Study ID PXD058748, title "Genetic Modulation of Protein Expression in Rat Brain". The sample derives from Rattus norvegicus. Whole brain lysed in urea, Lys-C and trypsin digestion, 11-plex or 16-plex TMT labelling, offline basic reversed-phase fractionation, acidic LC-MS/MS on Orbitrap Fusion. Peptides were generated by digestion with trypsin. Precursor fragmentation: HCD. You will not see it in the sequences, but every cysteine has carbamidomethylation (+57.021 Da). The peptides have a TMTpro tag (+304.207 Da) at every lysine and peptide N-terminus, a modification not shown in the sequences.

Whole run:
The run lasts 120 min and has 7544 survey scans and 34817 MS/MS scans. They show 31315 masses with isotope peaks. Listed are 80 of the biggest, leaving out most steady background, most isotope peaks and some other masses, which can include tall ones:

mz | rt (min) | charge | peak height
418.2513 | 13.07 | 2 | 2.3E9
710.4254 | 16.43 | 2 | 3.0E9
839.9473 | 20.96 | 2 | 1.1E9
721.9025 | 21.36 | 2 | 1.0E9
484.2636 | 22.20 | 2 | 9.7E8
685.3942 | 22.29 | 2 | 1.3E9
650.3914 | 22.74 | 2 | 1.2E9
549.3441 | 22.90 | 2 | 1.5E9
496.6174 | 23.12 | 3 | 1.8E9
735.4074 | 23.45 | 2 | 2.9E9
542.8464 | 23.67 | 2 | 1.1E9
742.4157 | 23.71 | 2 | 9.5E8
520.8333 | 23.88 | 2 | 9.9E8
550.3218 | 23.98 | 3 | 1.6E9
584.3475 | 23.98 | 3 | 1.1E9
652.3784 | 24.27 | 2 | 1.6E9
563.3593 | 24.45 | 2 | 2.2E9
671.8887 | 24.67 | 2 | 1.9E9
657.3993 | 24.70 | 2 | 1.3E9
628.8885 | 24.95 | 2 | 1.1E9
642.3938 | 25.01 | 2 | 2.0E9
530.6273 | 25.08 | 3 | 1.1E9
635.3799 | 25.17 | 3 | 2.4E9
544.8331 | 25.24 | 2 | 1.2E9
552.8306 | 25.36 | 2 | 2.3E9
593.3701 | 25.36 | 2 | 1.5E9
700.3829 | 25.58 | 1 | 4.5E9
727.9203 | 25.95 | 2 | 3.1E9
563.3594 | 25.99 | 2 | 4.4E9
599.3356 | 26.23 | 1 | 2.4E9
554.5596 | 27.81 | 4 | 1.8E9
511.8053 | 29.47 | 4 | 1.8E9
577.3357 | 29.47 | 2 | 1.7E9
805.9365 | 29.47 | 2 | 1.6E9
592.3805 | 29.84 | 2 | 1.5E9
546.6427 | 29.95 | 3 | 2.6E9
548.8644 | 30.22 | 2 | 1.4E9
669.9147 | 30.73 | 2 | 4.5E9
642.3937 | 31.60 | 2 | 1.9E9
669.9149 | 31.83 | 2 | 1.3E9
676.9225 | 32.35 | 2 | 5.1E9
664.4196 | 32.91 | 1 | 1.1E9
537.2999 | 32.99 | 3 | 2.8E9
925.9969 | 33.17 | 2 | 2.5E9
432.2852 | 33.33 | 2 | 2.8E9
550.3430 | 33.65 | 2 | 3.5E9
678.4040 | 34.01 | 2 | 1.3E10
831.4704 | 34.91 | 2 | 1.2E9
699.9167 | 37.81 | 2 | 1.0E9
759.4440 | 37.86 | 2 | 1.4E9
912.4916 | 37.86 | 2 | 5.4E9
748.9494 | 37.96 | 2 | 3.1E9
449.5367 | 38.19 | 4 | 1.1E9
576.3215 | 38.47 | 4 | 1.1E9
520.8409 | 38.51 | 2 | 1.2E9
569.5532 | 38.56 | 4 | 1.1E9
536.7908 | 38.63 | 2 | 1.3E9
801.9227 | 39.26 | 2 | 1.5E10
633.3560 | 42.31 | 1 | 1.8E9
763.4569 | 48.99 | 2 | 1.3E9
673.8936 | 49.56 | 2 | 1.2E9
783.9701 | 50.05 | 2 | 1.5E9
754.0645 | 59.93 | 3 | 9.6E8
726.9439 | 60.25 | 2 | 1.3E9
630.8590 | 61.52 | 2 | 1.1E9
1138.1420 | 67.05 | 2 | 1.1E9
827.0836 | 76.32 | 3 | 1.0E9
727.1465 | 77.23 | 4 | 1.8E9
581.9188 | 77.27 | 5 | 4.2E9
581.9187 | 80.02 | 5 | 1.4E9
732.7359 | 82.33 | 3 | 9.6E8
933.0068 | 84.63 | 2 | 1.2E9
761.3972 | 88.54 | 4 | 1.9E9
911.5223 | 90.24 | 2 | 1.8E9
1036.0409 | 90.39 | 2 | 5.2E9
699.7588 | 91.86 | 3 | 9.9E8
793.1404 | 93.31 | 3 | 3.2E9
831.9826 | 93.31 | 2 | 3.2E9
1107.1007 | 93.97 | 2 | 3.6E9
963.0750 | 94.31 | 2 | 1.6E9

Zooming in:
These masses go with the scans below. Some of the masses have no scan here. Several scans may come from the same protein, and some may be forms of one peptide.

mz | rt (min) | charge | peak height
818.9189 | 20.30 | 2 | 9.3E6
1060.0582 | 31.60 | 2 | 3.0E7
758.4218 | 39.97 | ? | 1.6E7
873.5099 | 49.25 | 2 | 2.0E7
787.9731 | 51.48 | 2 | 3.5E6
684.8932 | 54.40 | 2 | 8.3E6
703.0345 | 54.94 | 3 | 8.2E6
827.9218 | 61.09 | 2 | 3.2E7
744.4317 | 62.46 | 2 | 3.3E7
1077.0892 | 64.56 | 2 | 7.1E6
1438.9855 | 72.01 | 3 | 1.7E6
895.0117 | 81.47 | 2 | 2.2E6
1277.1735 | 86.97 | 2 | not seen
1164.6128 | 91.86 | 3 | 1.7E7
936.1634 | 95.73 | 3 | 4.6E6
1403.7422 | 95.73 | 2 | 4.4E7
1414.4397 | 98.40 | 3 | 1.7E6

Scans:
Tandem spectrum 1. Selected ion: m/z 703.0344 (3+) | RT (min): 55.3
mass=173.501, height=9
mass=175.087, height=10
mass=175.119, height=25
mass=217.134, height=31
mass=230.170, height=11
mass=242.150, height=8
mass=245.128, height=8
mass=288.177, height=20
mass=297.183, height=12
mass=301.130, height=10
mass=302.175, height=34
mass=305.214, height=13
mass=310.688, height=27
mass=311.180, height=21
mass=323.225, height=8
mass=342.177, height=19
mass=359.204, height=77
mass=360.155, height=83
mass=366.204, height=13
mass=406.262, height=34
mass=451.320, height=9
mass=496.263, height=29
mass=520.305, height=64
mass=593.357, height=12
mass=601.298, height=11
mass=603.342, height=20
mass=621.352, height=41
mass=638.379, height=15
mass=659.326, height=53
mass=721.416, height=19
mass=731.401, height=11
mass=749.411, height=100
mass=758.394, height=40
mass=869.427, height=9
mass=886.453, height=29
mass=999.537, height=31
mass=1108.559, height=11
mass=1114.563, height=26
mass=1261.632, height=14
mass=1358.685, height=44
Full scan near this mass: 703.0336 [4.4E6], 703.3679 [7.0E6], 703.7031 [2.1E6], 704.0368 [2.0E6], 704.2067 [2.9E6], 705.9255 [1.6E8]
Assignments: 175.119 = y1, 359.204 = y3, 496.263 = y4, 659.326 = y5, 758.394 = y6, 886.453 = y7, 999.537 = y8, 1114.563 = y9, 1261.632 = y10, 1358.685 = y11, 406.262 = b1, 520.305 = b2, 621.352 = b3, 749.411 = b4, 1108.559 = b7, 342.177 = y3-NH3, 869.427 = y7-NH3, 603.342 = b3-H2O, 731.401 = b4-H2O, 593.357 = a3, 721.416 = a4, 217.134 = PF-CO internal, 242.150 = LQ internal, 245.128 = PF internal, 301.130 = YH internal, 360.155 = PFD internal, 601.298 = PFDLQ internal, 305.214 = tag ion
Proposed sequence: TNTQPFDLQVYHPSR (confidence 99%)

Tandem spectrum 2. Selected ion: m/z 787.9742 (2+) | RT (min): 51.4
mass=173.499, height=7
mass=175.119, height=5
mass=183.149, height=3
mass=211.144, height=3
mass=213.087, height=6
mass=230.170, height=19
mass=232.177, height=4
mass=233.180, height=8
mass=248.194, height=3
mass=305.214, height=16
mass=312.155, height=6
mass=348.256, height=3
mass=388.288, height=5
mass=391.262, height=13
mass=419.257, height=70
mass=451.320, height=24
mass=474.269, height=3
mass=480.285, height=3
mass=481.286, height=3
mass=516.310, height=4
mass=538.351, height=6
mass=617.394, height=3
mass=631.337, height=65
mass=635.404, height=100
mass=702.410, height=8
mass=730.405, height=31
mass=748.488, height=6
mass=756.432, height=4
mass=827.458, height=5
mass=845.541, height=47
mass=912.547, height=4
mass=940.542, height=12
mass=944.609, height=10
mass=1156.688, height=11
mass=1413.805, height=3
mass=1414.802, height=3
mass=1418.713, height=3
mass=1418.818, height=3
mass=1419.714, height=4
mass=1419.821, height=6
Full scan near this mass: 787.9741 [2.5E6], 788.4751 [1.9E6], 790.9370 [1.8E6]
Assignments: 451.320 = y1, 538.351 = y2, 635.404 = y3, 748.488 = y4, 845.541 = y5, 944.609 = y6, 1156.688 = y8, 419.257 = b1, 516.310 = b2, 631.337 = b3, 730.405 = b4, 827.458 = b5, 940.542 = b6, 617.394 = y3-H2O, 391.262 = a1, 702.410 = a4, 912.547 = a6, 183.149 = PL-CO internal, 211.144 = PL internal, 213.087 = PD internal, 312.155 = PDV internal, 305.214 = tag ion
Proposed sequence: NPDVPLPSK (confidence 99%)

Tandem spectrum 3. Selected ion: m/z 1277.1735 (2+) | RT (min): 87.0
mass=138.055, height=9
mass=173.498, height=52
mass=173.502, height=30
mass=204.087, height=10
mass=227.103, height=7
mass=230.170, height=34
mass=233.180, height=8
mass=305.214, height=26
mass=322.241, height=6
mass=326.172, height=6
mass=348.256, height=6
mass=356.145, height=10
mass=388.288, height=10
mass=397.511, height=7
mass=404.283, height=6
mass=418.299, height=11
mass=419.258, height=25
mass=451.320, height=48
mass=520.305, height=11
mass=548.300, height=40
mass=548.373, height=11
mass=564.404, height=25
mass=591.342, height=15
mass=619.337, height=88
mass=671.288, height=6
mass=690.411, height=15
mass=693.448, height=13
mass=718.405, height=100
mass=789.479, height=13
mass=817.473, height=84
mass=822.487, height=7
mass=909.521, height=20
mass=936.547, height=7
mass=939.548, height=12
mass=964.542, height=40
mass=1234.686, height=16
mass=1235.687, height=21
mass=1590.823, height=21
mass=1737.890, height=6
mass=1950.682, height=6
Assignments: 451.320 = y1, 564.404 = y2, 693.448 = y3, 822.487 = y4, 909.521 = y5, 1234.686 = y8, 419.258 = b1, 548.300 = b2, 619.337 = b3, 718.405 = b4, 817.473 = b5, 964.542 = b6, 520.305 = a2, 591.342 = a3, 690.411 = a4, 789.479 = a5, 936.547 = a6, 227.103 = PE internal, 326.172 = PEV internal, 356.145 = PEE internal, 671.288 = PEVSEE internal, 305.214 = tag ion, 1235.687 = y8 M+1
Proposed sequence: NEAVVFPEEPEVSEELK (confidence 90%)

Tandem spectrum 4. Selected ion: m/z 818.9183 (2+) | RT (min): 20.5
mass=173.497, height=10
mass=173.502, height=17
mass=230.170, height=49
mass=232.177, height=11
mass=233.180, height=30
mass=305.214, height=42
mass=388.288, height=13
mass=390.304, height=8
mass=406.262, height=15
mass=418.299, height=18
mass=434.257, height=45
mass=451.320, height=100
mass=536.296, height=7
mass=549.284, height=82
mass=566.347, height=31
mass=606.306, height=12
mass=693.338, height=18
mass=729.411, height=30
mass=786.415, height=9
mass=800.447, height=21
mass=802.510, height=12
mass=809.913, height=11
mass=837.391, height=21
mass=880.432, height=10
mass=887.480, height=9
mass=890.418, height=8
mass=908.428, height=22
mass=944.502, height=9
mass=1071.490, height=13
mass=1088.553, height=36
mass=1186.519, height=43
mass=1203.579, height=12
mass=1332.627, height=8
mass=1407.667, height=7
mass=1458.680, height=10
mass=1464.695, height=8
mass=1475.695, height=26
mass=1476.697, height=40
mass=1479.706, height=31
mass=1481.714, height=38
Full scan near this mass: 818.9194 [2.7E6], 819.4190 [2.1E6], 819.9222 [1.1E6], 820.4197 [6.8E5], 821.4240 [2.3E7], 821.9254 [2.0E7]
Assignments: 451.320 = y1, 566.347 = y2, 729.411 = y3, 800.447 = y4, 887.480 = y5, 944.502 = y6, 1088.553 = y8, 1203.579 = y9, 434.257 = b1, 549.284 = b2, 606.306 = b3, 693.338 = b4, 837.391 = b6, 908.428 = b7, 1071.490 = b8, 1186.519 = b9, 890.418 = b7-H2O, 406.262 = a1, 880.432 = a7, 809.913 = precursor-H2O 2+, 305.214 = tag ion
Proposed sequence: EDGSGSAYDK (confidence 99%)

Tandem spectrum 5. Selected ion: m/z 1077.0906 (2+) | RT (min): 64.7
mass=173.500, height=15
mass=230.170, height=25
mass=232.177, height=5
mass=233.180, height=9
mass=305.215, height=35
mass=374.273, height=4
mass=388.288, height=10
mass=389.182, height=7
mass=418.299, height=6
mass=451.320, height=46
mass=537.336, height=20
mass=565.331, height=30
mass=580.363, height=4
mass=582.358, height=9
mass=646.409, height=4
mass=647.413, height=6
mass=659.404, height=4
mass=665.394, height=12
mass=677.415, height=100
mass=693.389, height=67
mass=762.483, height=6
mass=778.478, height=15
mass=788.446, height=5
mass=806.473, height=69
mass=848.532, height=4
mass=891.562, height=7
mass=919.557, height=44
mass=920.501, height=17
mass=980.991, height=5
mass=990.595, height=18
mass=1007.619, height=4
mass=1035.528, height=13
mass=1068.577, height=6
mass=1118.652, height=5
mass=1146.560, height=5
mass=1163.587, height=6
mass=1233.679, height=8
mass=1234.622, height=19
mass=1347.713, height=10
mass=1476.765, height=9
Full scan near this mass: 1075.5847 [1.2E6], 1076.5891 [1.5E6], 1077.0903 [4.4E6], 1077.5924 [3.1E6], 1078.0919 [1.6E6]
Assignments: 451.320 = y1, 580.363 = y2, 677.415 = y3, 920.501 = y5, 1035.528 = y6, 1163.587 = y7, 1234.622 = y8, 565.331 = b2, 693.389 = b3, 806.473 = b4, 919.557 = b5, 990.595 = b6, 1118.652 = b7, 1233.679 = b8, 1347.713 = b9, 1476.765 = b10, 659.404 = y3-H2O, 788.446 = y4-H2O, 1146.560 = y7-NH3, 374.273 = a1, 537.336 = a2, 665.394 = a3, 778.478 = a4, 891.562 = a5, 1068.577 = precursor-NH3 2+, 305.215 = tag ion
Proposed sequence: PYQLIAQDNEPEK (confidence 90%)

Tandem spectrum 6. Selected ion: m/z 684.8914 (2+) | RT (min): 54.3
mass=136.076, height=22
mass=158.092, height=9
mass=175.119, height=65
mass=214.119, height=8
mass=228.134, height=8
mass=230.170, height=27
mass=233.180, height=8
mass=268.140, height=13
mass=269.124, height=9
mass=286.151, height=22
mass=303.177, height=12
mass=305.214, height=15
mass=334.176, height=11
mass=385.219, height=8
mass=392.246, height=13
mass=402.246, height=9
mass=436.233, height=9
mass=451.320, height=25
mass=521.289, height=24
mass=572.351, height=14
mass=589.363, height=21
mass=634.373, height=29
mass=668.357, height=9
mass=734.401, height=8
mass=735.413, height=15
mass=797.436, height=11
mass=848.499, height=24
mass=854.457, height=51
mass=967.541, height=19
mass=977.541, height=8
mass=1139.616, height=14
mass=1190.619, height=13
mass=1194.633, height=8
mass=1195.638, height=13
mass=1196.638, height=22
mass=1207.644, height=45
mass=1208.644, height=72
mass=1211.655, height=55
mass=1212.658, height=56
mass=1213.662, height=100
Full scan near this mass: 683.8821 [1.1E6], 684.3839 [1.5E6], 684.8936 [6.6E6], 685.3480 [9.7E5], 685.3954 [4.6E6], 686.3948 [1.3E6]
Assignments: 175.119 = y1, 303.177 = y2, 402.246 = y3, 572.351 = y5, 735.413 = y6, 848.499 = y7, 977.541 = y8, 392.246 = b1, 521.289 = b2, 634.373 = b3, 797.436 = b4, 854.457 = b5, 967.541 = b6, 158.092 = y1-NH3, 286.151 = y2-NH3, 385.219 = y3-NH3, 334.176 = IYG internal, 136.076 = immonium Y, 305.214 = tag ion
Proposed sequence: SEIYGLVQR (confidence 99%)

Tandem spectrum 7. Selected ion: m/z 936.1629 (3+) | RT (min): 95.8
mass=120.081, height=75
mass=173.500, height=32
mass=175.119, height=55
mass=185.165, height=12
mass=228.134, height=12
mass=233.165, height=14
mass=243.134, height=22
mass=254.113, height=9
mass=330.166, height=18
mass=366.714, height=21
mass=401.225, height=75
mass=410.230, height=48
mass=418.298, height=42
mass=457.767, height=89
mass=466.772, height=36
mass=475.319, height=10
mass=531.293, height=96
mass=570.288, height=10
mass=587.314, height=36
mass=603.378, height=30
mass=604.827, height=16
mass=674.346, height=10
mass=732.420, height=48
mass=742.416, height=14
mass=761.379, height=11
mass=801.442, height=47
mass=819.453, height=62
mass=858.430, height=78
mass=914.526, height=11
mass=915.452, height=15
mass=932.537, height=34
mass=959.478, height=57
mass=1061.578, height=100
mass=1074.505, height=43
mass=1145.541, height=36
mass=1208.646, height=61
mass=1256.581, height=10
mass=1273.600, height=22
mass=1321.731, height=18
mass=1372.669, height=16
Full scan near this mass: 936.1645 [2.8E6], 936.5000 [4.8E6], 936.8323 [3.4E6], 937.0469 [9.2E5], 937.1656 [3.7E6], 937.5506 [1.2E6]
Assignments: 175.119 = y1, 587.314 = y5, 674.346 = y6, 761.379 = y7, 858.430 = y8, 959.478 = y9, 1074.505 = y10, 1145.541 = y11, 1273.600 = y12, 1372.669 = y13, 418.298 = b1, 475.319 = b2, 603.378 = b3, 732.420 = b4, 819.453 = b5, 932.537 = b6, 1061.578 = b7, 1208.646 = b8, 1321.731 = b9, 570.288 = y5-NH3, 1256.581 = y12-NH3, 801.442 = b5-H2O, 914.526 = b6-H2O, 228.134 = VQ internal, 243.134 = LE internal, 330.166 = ESL internal, 120.081 = immonium F
Proposed sequence: IGQESLEFILVQADTPSSPSIDR (confidence 99%)

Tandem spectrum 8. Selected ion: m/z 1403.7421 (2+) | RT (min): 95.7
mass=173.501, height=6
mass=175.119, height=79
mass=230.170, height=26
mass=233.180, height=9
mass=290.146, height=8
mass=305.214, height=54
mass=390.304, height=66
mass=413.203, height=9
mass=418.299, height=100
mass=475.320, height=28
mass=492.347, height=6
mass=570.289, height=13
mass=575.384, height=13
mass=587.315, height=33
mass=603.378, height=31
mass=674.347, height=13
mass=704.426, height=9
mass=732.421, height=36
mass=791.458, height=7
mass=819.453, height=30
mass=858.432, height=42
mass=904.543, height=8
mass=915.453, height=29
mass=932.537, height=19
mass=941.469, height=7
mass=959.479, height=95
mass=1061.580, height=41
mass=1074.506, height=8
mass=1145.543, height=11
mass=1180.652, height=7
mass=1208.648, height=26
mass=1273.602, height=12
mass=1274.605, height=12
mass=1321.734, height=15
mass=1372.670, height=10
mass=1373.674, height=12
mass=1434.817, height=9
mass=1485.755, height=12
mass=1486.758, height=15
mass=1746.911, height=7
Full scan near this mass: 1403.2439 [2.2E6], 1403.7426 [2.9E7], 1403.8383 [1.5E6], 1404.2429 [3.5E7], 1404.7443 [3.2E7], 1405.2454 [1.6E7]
Same neutral mass as scan 7, at another charge and at about the same time. Shared peaks include that scan's y5, y6, y8, y9, y10, y11, y12 and y13.
Assignments: 175.119 = y1, 290.146 = y2, 587.315 = y5, 674.347 = y6, 858.432 = y8, 959.479 = y9, 1074.506 = y10, 1145.543 = y11, 1273.602 = y12, 1372.670 = y13, 1485.755 = y14, 418.299 = b1, 475.320 = b2, 603.378 = b3, 732.421 = b4, 819.453 = b5, 932.537 = b6, 1061.580 = b7, 1208.648 = b8, 1321.734 = b9, 1434.817 = b10, 570.289 = y5-NH3, 941.469 = y9-H2O, 390.304 = a1, 575.384 = a3, 704.426 = a4, 791.458 = a5, 904.543 = a6, 1180.652 = a8, 413.203 = PSID internal, 305.214 = tag ion, 1274.605 = y12 M+1, 1373.674 = y13 M+1, 1486.758 = y14 M+1
Proposed sequence: IGQESLEFILVQADTPSSPSIDR (confidence 99%)

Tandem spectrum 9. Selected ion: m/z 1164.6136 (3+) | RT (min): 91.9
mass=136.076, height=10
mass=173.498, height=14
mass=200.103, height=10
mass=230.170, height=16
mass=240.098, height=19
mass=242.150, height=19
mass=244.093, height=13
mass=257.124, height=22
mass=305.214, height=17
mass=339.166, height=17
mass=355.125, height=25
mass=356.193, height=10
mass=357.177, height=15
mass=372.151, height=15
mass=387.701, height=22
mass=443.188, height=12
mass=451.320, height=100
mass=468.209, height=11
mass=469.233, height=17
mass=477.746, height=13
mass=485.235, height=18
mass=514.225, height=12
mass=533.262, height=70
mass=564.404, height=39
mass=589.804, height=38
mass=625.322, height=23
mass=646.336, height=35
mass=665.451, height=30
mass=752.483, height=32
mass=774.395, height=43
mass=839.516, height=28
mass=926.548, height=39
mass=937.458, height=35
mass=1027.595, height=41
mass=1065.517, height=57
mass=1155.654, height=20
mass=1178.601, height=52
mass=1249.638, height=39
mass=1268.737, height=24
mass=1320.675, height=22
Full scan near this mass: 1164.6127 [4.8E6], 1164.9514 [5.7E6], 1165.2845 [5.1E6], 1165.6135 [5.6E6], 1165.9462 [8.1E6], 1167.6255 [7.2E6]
Assignments: 451.320 = y1, 564.404 = y2, 665.451 = y3, 752.483 = y4, 839.516 = y5, 926.548 = y6, 1027.595 = y7, 1155.654 = y8, 1268.737 = y9, 646.336 = b3-CH4SO, 774.395 = b4-CH4SO, 937.458 = b5-CH4SO, 1065.517 = b6-CH4SO, 1178.601 = b7-CH4SO, 1249.638 = b8-CH4SO, 1320.675 = b9-CH4SO, 356.193 = QQV internal, 357.177 = QDL internal, 372.151 = QQD internal, 443.188 = AQQD internal, 485.235 = QQDL internal, 136.076 = immonium Y, 305.214 = tag ion
Proposed sequence: M(+15.99)EEQYQIAAQQDLQQVLQTSSSTLK (confidence 90%)

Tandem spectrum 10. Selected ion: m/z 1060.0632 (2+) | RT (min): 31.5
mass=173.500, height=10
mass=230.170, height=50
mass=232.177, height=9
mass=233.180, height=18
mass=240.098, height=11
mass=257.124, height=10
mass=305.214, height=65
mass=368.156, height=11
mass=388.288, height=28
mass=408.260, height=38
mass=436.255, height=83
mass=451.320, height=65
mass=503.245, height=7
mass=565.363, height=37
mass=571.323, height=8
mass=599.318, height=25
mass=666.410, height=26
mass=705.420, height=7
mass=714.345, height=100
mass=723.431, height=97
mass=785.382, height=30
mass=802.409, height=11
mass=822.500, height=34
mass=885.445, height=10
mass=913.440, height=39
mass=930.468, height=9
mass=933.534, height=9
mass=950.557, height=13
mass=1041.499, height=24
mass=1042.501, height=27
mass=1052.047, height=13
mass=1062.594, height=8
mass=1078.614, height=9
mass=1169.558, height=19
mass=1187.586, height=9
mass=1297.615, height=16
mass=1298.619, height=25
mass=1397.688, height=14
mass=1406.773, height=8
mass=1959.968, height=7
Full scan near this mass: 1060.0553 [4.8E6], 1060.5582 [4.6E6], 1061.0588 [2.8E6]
Assignments: 451.320 = y1, 565.363 = y2, 666.410 = y3, 723.431 = y4, 822.500 = y5, 950.557 = y6, 1078.614 = y7, 436.255 = b1, 599.318 = b2, 714.345 = b3, 785.382 = b4, 913.440 = b5, 1041.499 = b6, 1169.558 = b7, 1297.615 = b8, 705.420 = y4-H2O, 933.534 = y6-NH3, 408.260 = a1, 571.323 = a2, 885.445 = a5, 257.124 = QQ internal, 305.214 = tag ion, 1042.501 = b6 M+1
Proposed sequence: MYDAQQQQVGTNK (confidence 99%)

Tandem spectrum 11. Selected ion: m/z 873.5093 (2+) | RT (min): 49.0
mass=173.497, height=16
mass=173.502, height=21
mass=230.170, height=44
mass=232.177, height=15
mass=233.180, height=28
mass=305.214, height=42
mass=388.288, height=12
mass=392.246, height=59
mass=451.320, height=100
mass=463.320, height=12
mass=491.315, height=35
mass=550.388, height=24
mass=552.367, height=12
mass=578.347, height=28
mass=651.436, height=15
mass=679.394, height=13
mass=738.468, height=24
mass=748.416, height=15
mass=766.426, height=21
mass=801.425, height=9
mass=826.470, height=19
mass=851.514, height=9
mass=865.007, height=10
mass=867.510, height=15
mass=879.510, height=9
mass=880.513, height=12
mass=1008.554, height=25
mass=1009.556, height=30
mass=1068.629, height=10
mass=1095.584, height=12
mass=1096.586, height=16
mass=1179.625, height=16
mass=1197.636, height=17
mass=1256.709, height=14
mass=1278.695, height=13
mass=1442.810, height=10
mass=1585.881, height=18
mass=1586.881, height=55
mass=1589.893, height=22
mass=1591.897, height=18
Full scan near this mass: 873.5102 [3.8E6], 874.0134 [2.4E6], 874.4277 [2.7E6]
Assignments: 451.320 = y1, 550.388 = y2, 651.436 = y3, 738.468 = y4, 867.510 = y5, 392.246 = b1, 491.315 = b2, 578.347 = b3, 679.394 = b4, 766.426 = b5, 879.510 = b6, 1008.554 = b7, 1095.584 = b8, 748.416 = b5-H2O, 463.320 = a2, 851.514 = a6, 305.214 = tag ion, 1009.556 = b7 M+1, 1096.586 = b8 M+1
Proposed sequence: SVSTSLESTVK (confidence 99%)

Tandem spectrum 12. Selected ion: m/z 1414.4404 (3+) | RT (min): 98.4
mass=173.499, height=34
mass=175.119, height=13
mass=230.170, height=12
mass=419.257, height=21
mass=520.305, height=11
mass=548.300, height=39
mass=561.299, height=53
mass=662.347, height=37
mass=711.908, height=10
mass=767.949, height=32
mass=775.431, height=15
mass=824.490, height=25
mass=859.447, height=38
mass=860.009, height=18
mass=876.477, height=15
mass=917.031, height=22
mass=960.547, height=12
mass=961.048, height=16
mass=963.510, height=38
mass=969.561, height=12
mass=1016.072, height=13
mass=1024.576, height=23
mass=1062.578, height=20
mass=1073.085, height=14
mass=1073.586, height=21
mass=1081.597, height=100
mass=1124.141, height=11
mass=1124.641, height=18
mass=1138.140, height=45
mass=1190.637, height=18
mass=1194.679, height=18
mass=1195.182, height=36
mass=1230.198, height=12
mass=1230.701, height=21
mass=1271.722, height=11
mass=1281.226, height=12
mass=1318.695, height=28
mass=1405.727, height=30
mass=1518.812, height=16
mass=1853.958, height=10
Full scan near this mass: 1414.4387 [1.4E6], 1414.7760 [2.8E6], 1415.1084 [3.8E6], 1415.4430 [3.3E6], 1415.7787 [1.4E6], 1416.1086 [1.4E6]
Assignments: 175.119 = y1, 561.299 = y5, 662.347 = y6, 775.431 = y7, 876.477 = y8, 963.510 = y9, 1062.578 = y10, 1190.637 = y11, 1318.695 = y13, 1405.727 = y14, 1518.812 = y15, 1853.958 = y18, 419.257 = b1, 548.300 = b2, 859.447 = b5, 767.949 = b11 2+, 824.490 = b12 2+, 860.009 = b13 2+, 917.031 = b14 2+, 960.547 = b15 2+, 1024.576 = b16 2+, 1081.597 = b17 2+, 1138.140 = b18 2+, 1194.679 = b19 2+, 1230.198 = b20 2+, 1016.072 = b16-NH3 2+, 1073.085 = b17-NH3 2+, 1271.722 = b21-H2O 2+, 520.305 = a2, 961.048 = b15 2+ M+1, 1073.586 = b17-NH3 2+ M+1, 1195.182 = b19 2+ M+1, 1230.701 = b20 2+ M+1
Proposed sequence: NEPVDRPPVLLIANSQNILATYLSGAQVSTITPTSTR (confidence 99%)

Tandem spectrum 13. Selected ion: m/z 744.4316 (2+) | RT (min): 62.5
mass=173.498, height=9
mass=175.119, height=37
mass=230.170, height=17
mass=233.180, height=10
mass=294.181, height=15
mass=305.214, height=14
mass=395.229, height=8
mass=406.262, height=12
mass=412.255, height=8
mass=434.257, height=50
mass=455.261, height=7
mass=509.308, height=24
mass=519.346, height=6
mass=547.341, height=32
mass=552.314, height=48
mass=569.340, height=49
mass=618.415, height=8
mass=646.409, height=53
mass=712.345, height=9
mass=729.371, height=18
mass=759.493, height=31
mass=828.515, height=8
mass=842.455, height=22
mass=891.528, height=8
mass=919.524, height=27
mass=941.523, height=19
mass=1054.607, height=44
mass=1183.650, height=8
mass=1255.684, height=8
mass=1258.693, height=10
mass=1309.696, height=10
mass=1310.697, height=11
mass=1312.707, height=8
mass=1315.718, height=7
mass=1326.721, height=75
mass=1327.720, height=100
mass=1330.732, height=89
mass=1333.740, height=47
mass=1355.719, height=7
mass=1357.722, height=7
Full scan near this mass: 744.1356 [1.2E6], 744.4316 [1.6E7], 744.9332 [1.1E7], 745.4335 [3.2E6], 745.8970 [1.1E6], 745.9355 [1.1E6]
Assignments: 175.119 = y1, 569.340 = y5, 729.371 = y6, 842.455 = y7, 941.523 = y8, 1054.607 = y9, 434.257 = b1, 547.341 = b2, 646.409 = b3, 759.493 = b4, 919.524 = b5, 455.261 = y4-NH3, 552.314 = y5-NH3, 712.345 = y6-NH3, 406.262 = a1, 519.346 = a2, 618.415 = a3, 891.528 = a5, 294.181 = PPV internal, 395.229 = PPVT internal, 305.214 = tag ion
Proposed sequence: ELVICPPVTR (confidence 99%)

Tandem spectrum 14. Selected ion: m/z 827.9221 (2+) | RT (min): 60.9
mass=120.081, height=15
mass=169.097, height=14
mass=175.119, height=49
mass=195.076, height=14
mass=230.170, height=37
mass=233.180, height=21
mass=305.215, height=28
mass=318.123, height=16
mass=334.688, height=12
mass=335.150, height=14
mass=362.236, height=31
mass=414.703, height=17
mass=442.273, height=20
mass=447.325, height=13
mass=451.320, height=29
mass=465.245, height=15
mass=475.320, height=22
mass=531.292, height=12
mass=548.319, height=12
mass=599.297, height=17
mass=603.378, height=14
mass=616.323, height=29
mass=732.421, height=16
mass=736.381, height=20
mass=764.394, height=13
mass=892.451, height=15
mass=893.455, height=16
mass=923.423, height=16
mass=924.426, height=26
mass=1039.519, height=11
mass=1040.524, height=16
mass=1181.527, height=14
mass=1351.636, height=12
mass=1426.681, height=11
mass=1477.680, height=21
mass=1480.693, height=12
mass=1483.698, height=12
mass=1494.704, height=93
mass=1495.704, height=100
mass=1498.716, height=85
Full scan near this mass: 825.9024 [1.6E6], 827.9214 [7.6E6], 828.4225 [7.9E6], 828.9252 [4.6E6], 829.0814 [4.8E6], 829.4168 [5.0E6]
Assignments: 175.119 = y1, 335.150 = y2, 616.323 = y5, 923.423 = y7, 362.236 = b1, 475.320 = b2, 603.378 = b3, 732.421 = b4, 892.451 = b5, 1039.519 = b6, 318.123 = y2-NH3, 599.297 = y5-NH3, 447.325 = a2, 120.081 = immonium F, 305.215 = tag ion, 893.455 = b5 M+1
Proposed sequence: GLQECFPAICR (confidence 99%)

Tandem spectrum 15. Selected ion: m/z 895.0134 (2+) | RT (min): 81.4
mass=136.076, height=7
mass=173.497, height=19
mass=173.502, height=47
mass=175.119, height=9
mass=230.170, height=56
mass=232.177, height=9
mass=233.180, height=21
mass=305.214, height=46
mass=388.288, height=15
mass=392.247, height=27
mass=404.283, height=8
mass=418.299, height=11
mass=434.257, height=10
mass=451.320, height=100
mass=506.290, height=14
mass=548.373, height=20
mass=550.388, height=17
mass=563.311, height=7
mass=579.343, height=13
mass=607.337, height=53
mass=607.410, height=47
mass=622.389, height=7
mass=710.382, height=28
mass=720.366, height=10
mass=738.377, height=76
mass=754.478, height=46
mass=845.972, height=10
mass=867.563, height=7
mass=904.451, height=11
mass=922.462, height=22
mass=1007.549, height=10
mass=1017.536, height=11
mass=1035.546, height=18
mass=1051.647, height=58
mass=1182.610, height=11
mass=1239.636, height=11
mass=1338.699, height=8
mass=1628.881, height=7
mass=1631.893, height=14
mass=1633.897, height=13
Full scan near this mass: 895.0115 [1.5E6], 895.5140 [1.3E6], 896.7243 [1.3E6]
Assignments: 451.320 = y1, 550.388 = y2, 607.410 = y3, 754.478 = y4, 867.563 = y5, 1051.647 = y7, 392.247 = b1, 506.290 = b3, 607.337 = b4, 738.377 = b5, 922.462 = b7, 1035.546 = b8, 1182.610 = b9, 1239.636 = b10, 1338.699 = b11, 720.366 = b5-H2O, 904.451 = b7-H2O, 1017.536 = b8-H2O, 579.343 = a4, 710.382 = a5, 1007.549 = a8, 305.214 = tag ion
Proposed sequence: SGGTMPSIFGVK (confidence 99%)

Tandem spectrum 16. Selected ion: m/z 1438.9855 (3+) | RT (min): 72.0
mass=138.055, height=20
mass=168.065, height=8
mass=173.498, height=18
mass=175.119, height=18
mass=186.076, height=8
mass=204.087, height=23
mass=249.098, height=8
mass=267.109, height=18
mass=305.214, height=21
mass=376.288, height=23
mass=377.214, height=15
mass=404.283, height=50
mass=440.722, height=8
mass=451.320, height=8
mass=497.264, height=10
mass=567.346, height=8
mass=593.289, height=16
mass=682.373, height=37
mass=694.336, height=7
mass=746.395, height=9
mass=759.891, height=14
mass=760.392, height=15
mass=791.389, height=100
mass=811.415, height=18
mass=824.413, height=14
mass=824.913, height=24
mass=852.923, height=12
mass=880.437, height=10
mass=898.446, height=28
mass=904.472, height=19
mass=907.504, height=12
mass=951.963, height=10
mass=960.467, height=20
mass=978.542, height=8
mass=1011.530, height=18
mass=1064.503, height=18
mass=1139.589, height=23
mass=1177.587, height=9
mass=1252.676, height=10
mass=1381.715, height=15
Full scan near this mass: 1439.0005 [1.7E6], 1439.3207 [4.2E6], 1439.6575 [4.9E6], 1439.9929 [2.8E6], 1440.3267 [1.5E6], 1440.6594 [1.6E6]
Assignments: 175.119 = y1, 377.214 = y3, 593.289 = y5, 694.336 = y6, 791.389 = y7, 904.472 = y8, 1064.503 = y9, 1177.587 = y10, 404.283 = b1, 567.346 = b2, 682.373 = b3, 811.415 = b4, 898.446 = b5, 1011.530 = b6, 1139.589 = b7, 1252.676 = b8, 1381.715 = b9, 759.891 = b10 2+, 824.413 = b11 2+, 852.923 = b12 2+, 960.467 = b14 2+, 880.437 = b5-H2O, 951.963 = b14-NH3 2+, 376.288 = a1, 249.098 = EH-H2O internal, 267.109 = EH internal, 305.214 = tag ion, 760.392 = b10 2+ M+1, 824.913 = b11 2+ M+1
Proposed sequence: VYDESIQLEHEGTNPCSVNNGDCSQLCLPTSETTR (confidence 99%)

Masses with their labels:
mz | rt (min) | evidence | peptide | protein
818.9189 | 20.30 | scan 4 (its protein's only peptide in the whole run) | EDGSGSAYDK | Rragc (rests on one peptide)
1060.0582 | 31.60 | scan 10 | MYDAQQQQVGTNK | Lrp1
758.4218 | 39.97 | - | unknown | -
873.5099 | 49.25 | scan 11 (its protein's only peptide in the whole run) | SVSTSLESTVK | Ig-like domain-containing protein (B2RYW6) (rests on one peptide)
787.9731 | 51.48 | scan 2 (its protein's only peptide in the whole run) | NPDVPLPSK | Cic (rests on one peptide)
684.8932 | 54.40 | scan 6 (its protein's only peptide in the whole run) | SEIYGLVQR | Arhgef12 (rests on one peptide)
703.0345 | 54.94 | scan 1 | TNTQPFDLQVYHPSR | Lrp1
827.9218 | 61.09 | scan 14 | GLQECFPAICR | Wdr7
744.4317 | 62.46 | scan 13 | ELVICPPVTR | Wdr7
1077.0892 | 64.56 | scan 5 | PYQLIAQDNEPEK | -
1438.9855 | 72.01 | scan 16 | VYDESIQLEHEGTNPCSVNNGDCSQLCLPTSETTR | Lrp1
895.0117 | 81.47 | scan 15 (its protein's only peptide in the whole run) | SGGTMPSIFGVK | Amer2 (rests on one peptide)
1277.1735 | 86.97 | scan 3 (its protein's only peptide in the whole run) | NEAVVFPEEPEVSEELK | Camkk1 (rests on one peptide)
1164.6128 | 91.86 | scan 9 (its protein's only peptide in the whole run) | M(+15.99)EEQYQIAAQQDLQQVLQTSSSTLK | Gpc5 (rests on one peptide)
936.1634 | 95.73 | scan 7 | IGQESLEFILVQADTPSSPSIDR | Ncam1
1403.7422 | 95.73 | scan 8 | IGQESLEFILVQADTPSSPSIDR | Ncam1
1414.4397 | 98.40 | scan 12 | NEPVDRPPVLLIANSQNILATYLSGAQVSTITPTSTR | Lrp1

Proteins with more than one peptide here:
- Scans 1, 10, 12 and 16: 4 peptides of Prolow-density lipoprotein receptor-related protein 1 (Lrp1, G3V928). These scans cover residues 193-229, 795-807, 1519-1533 and 1836-1870 of its 4545 residues.
- Scans 13 and 14: 2 peptides of WD repeat-containing protein 7 (Wdr7, Q9ERH3). These scans cover residues 322-331 and 1343-1353 of its 1488 residues.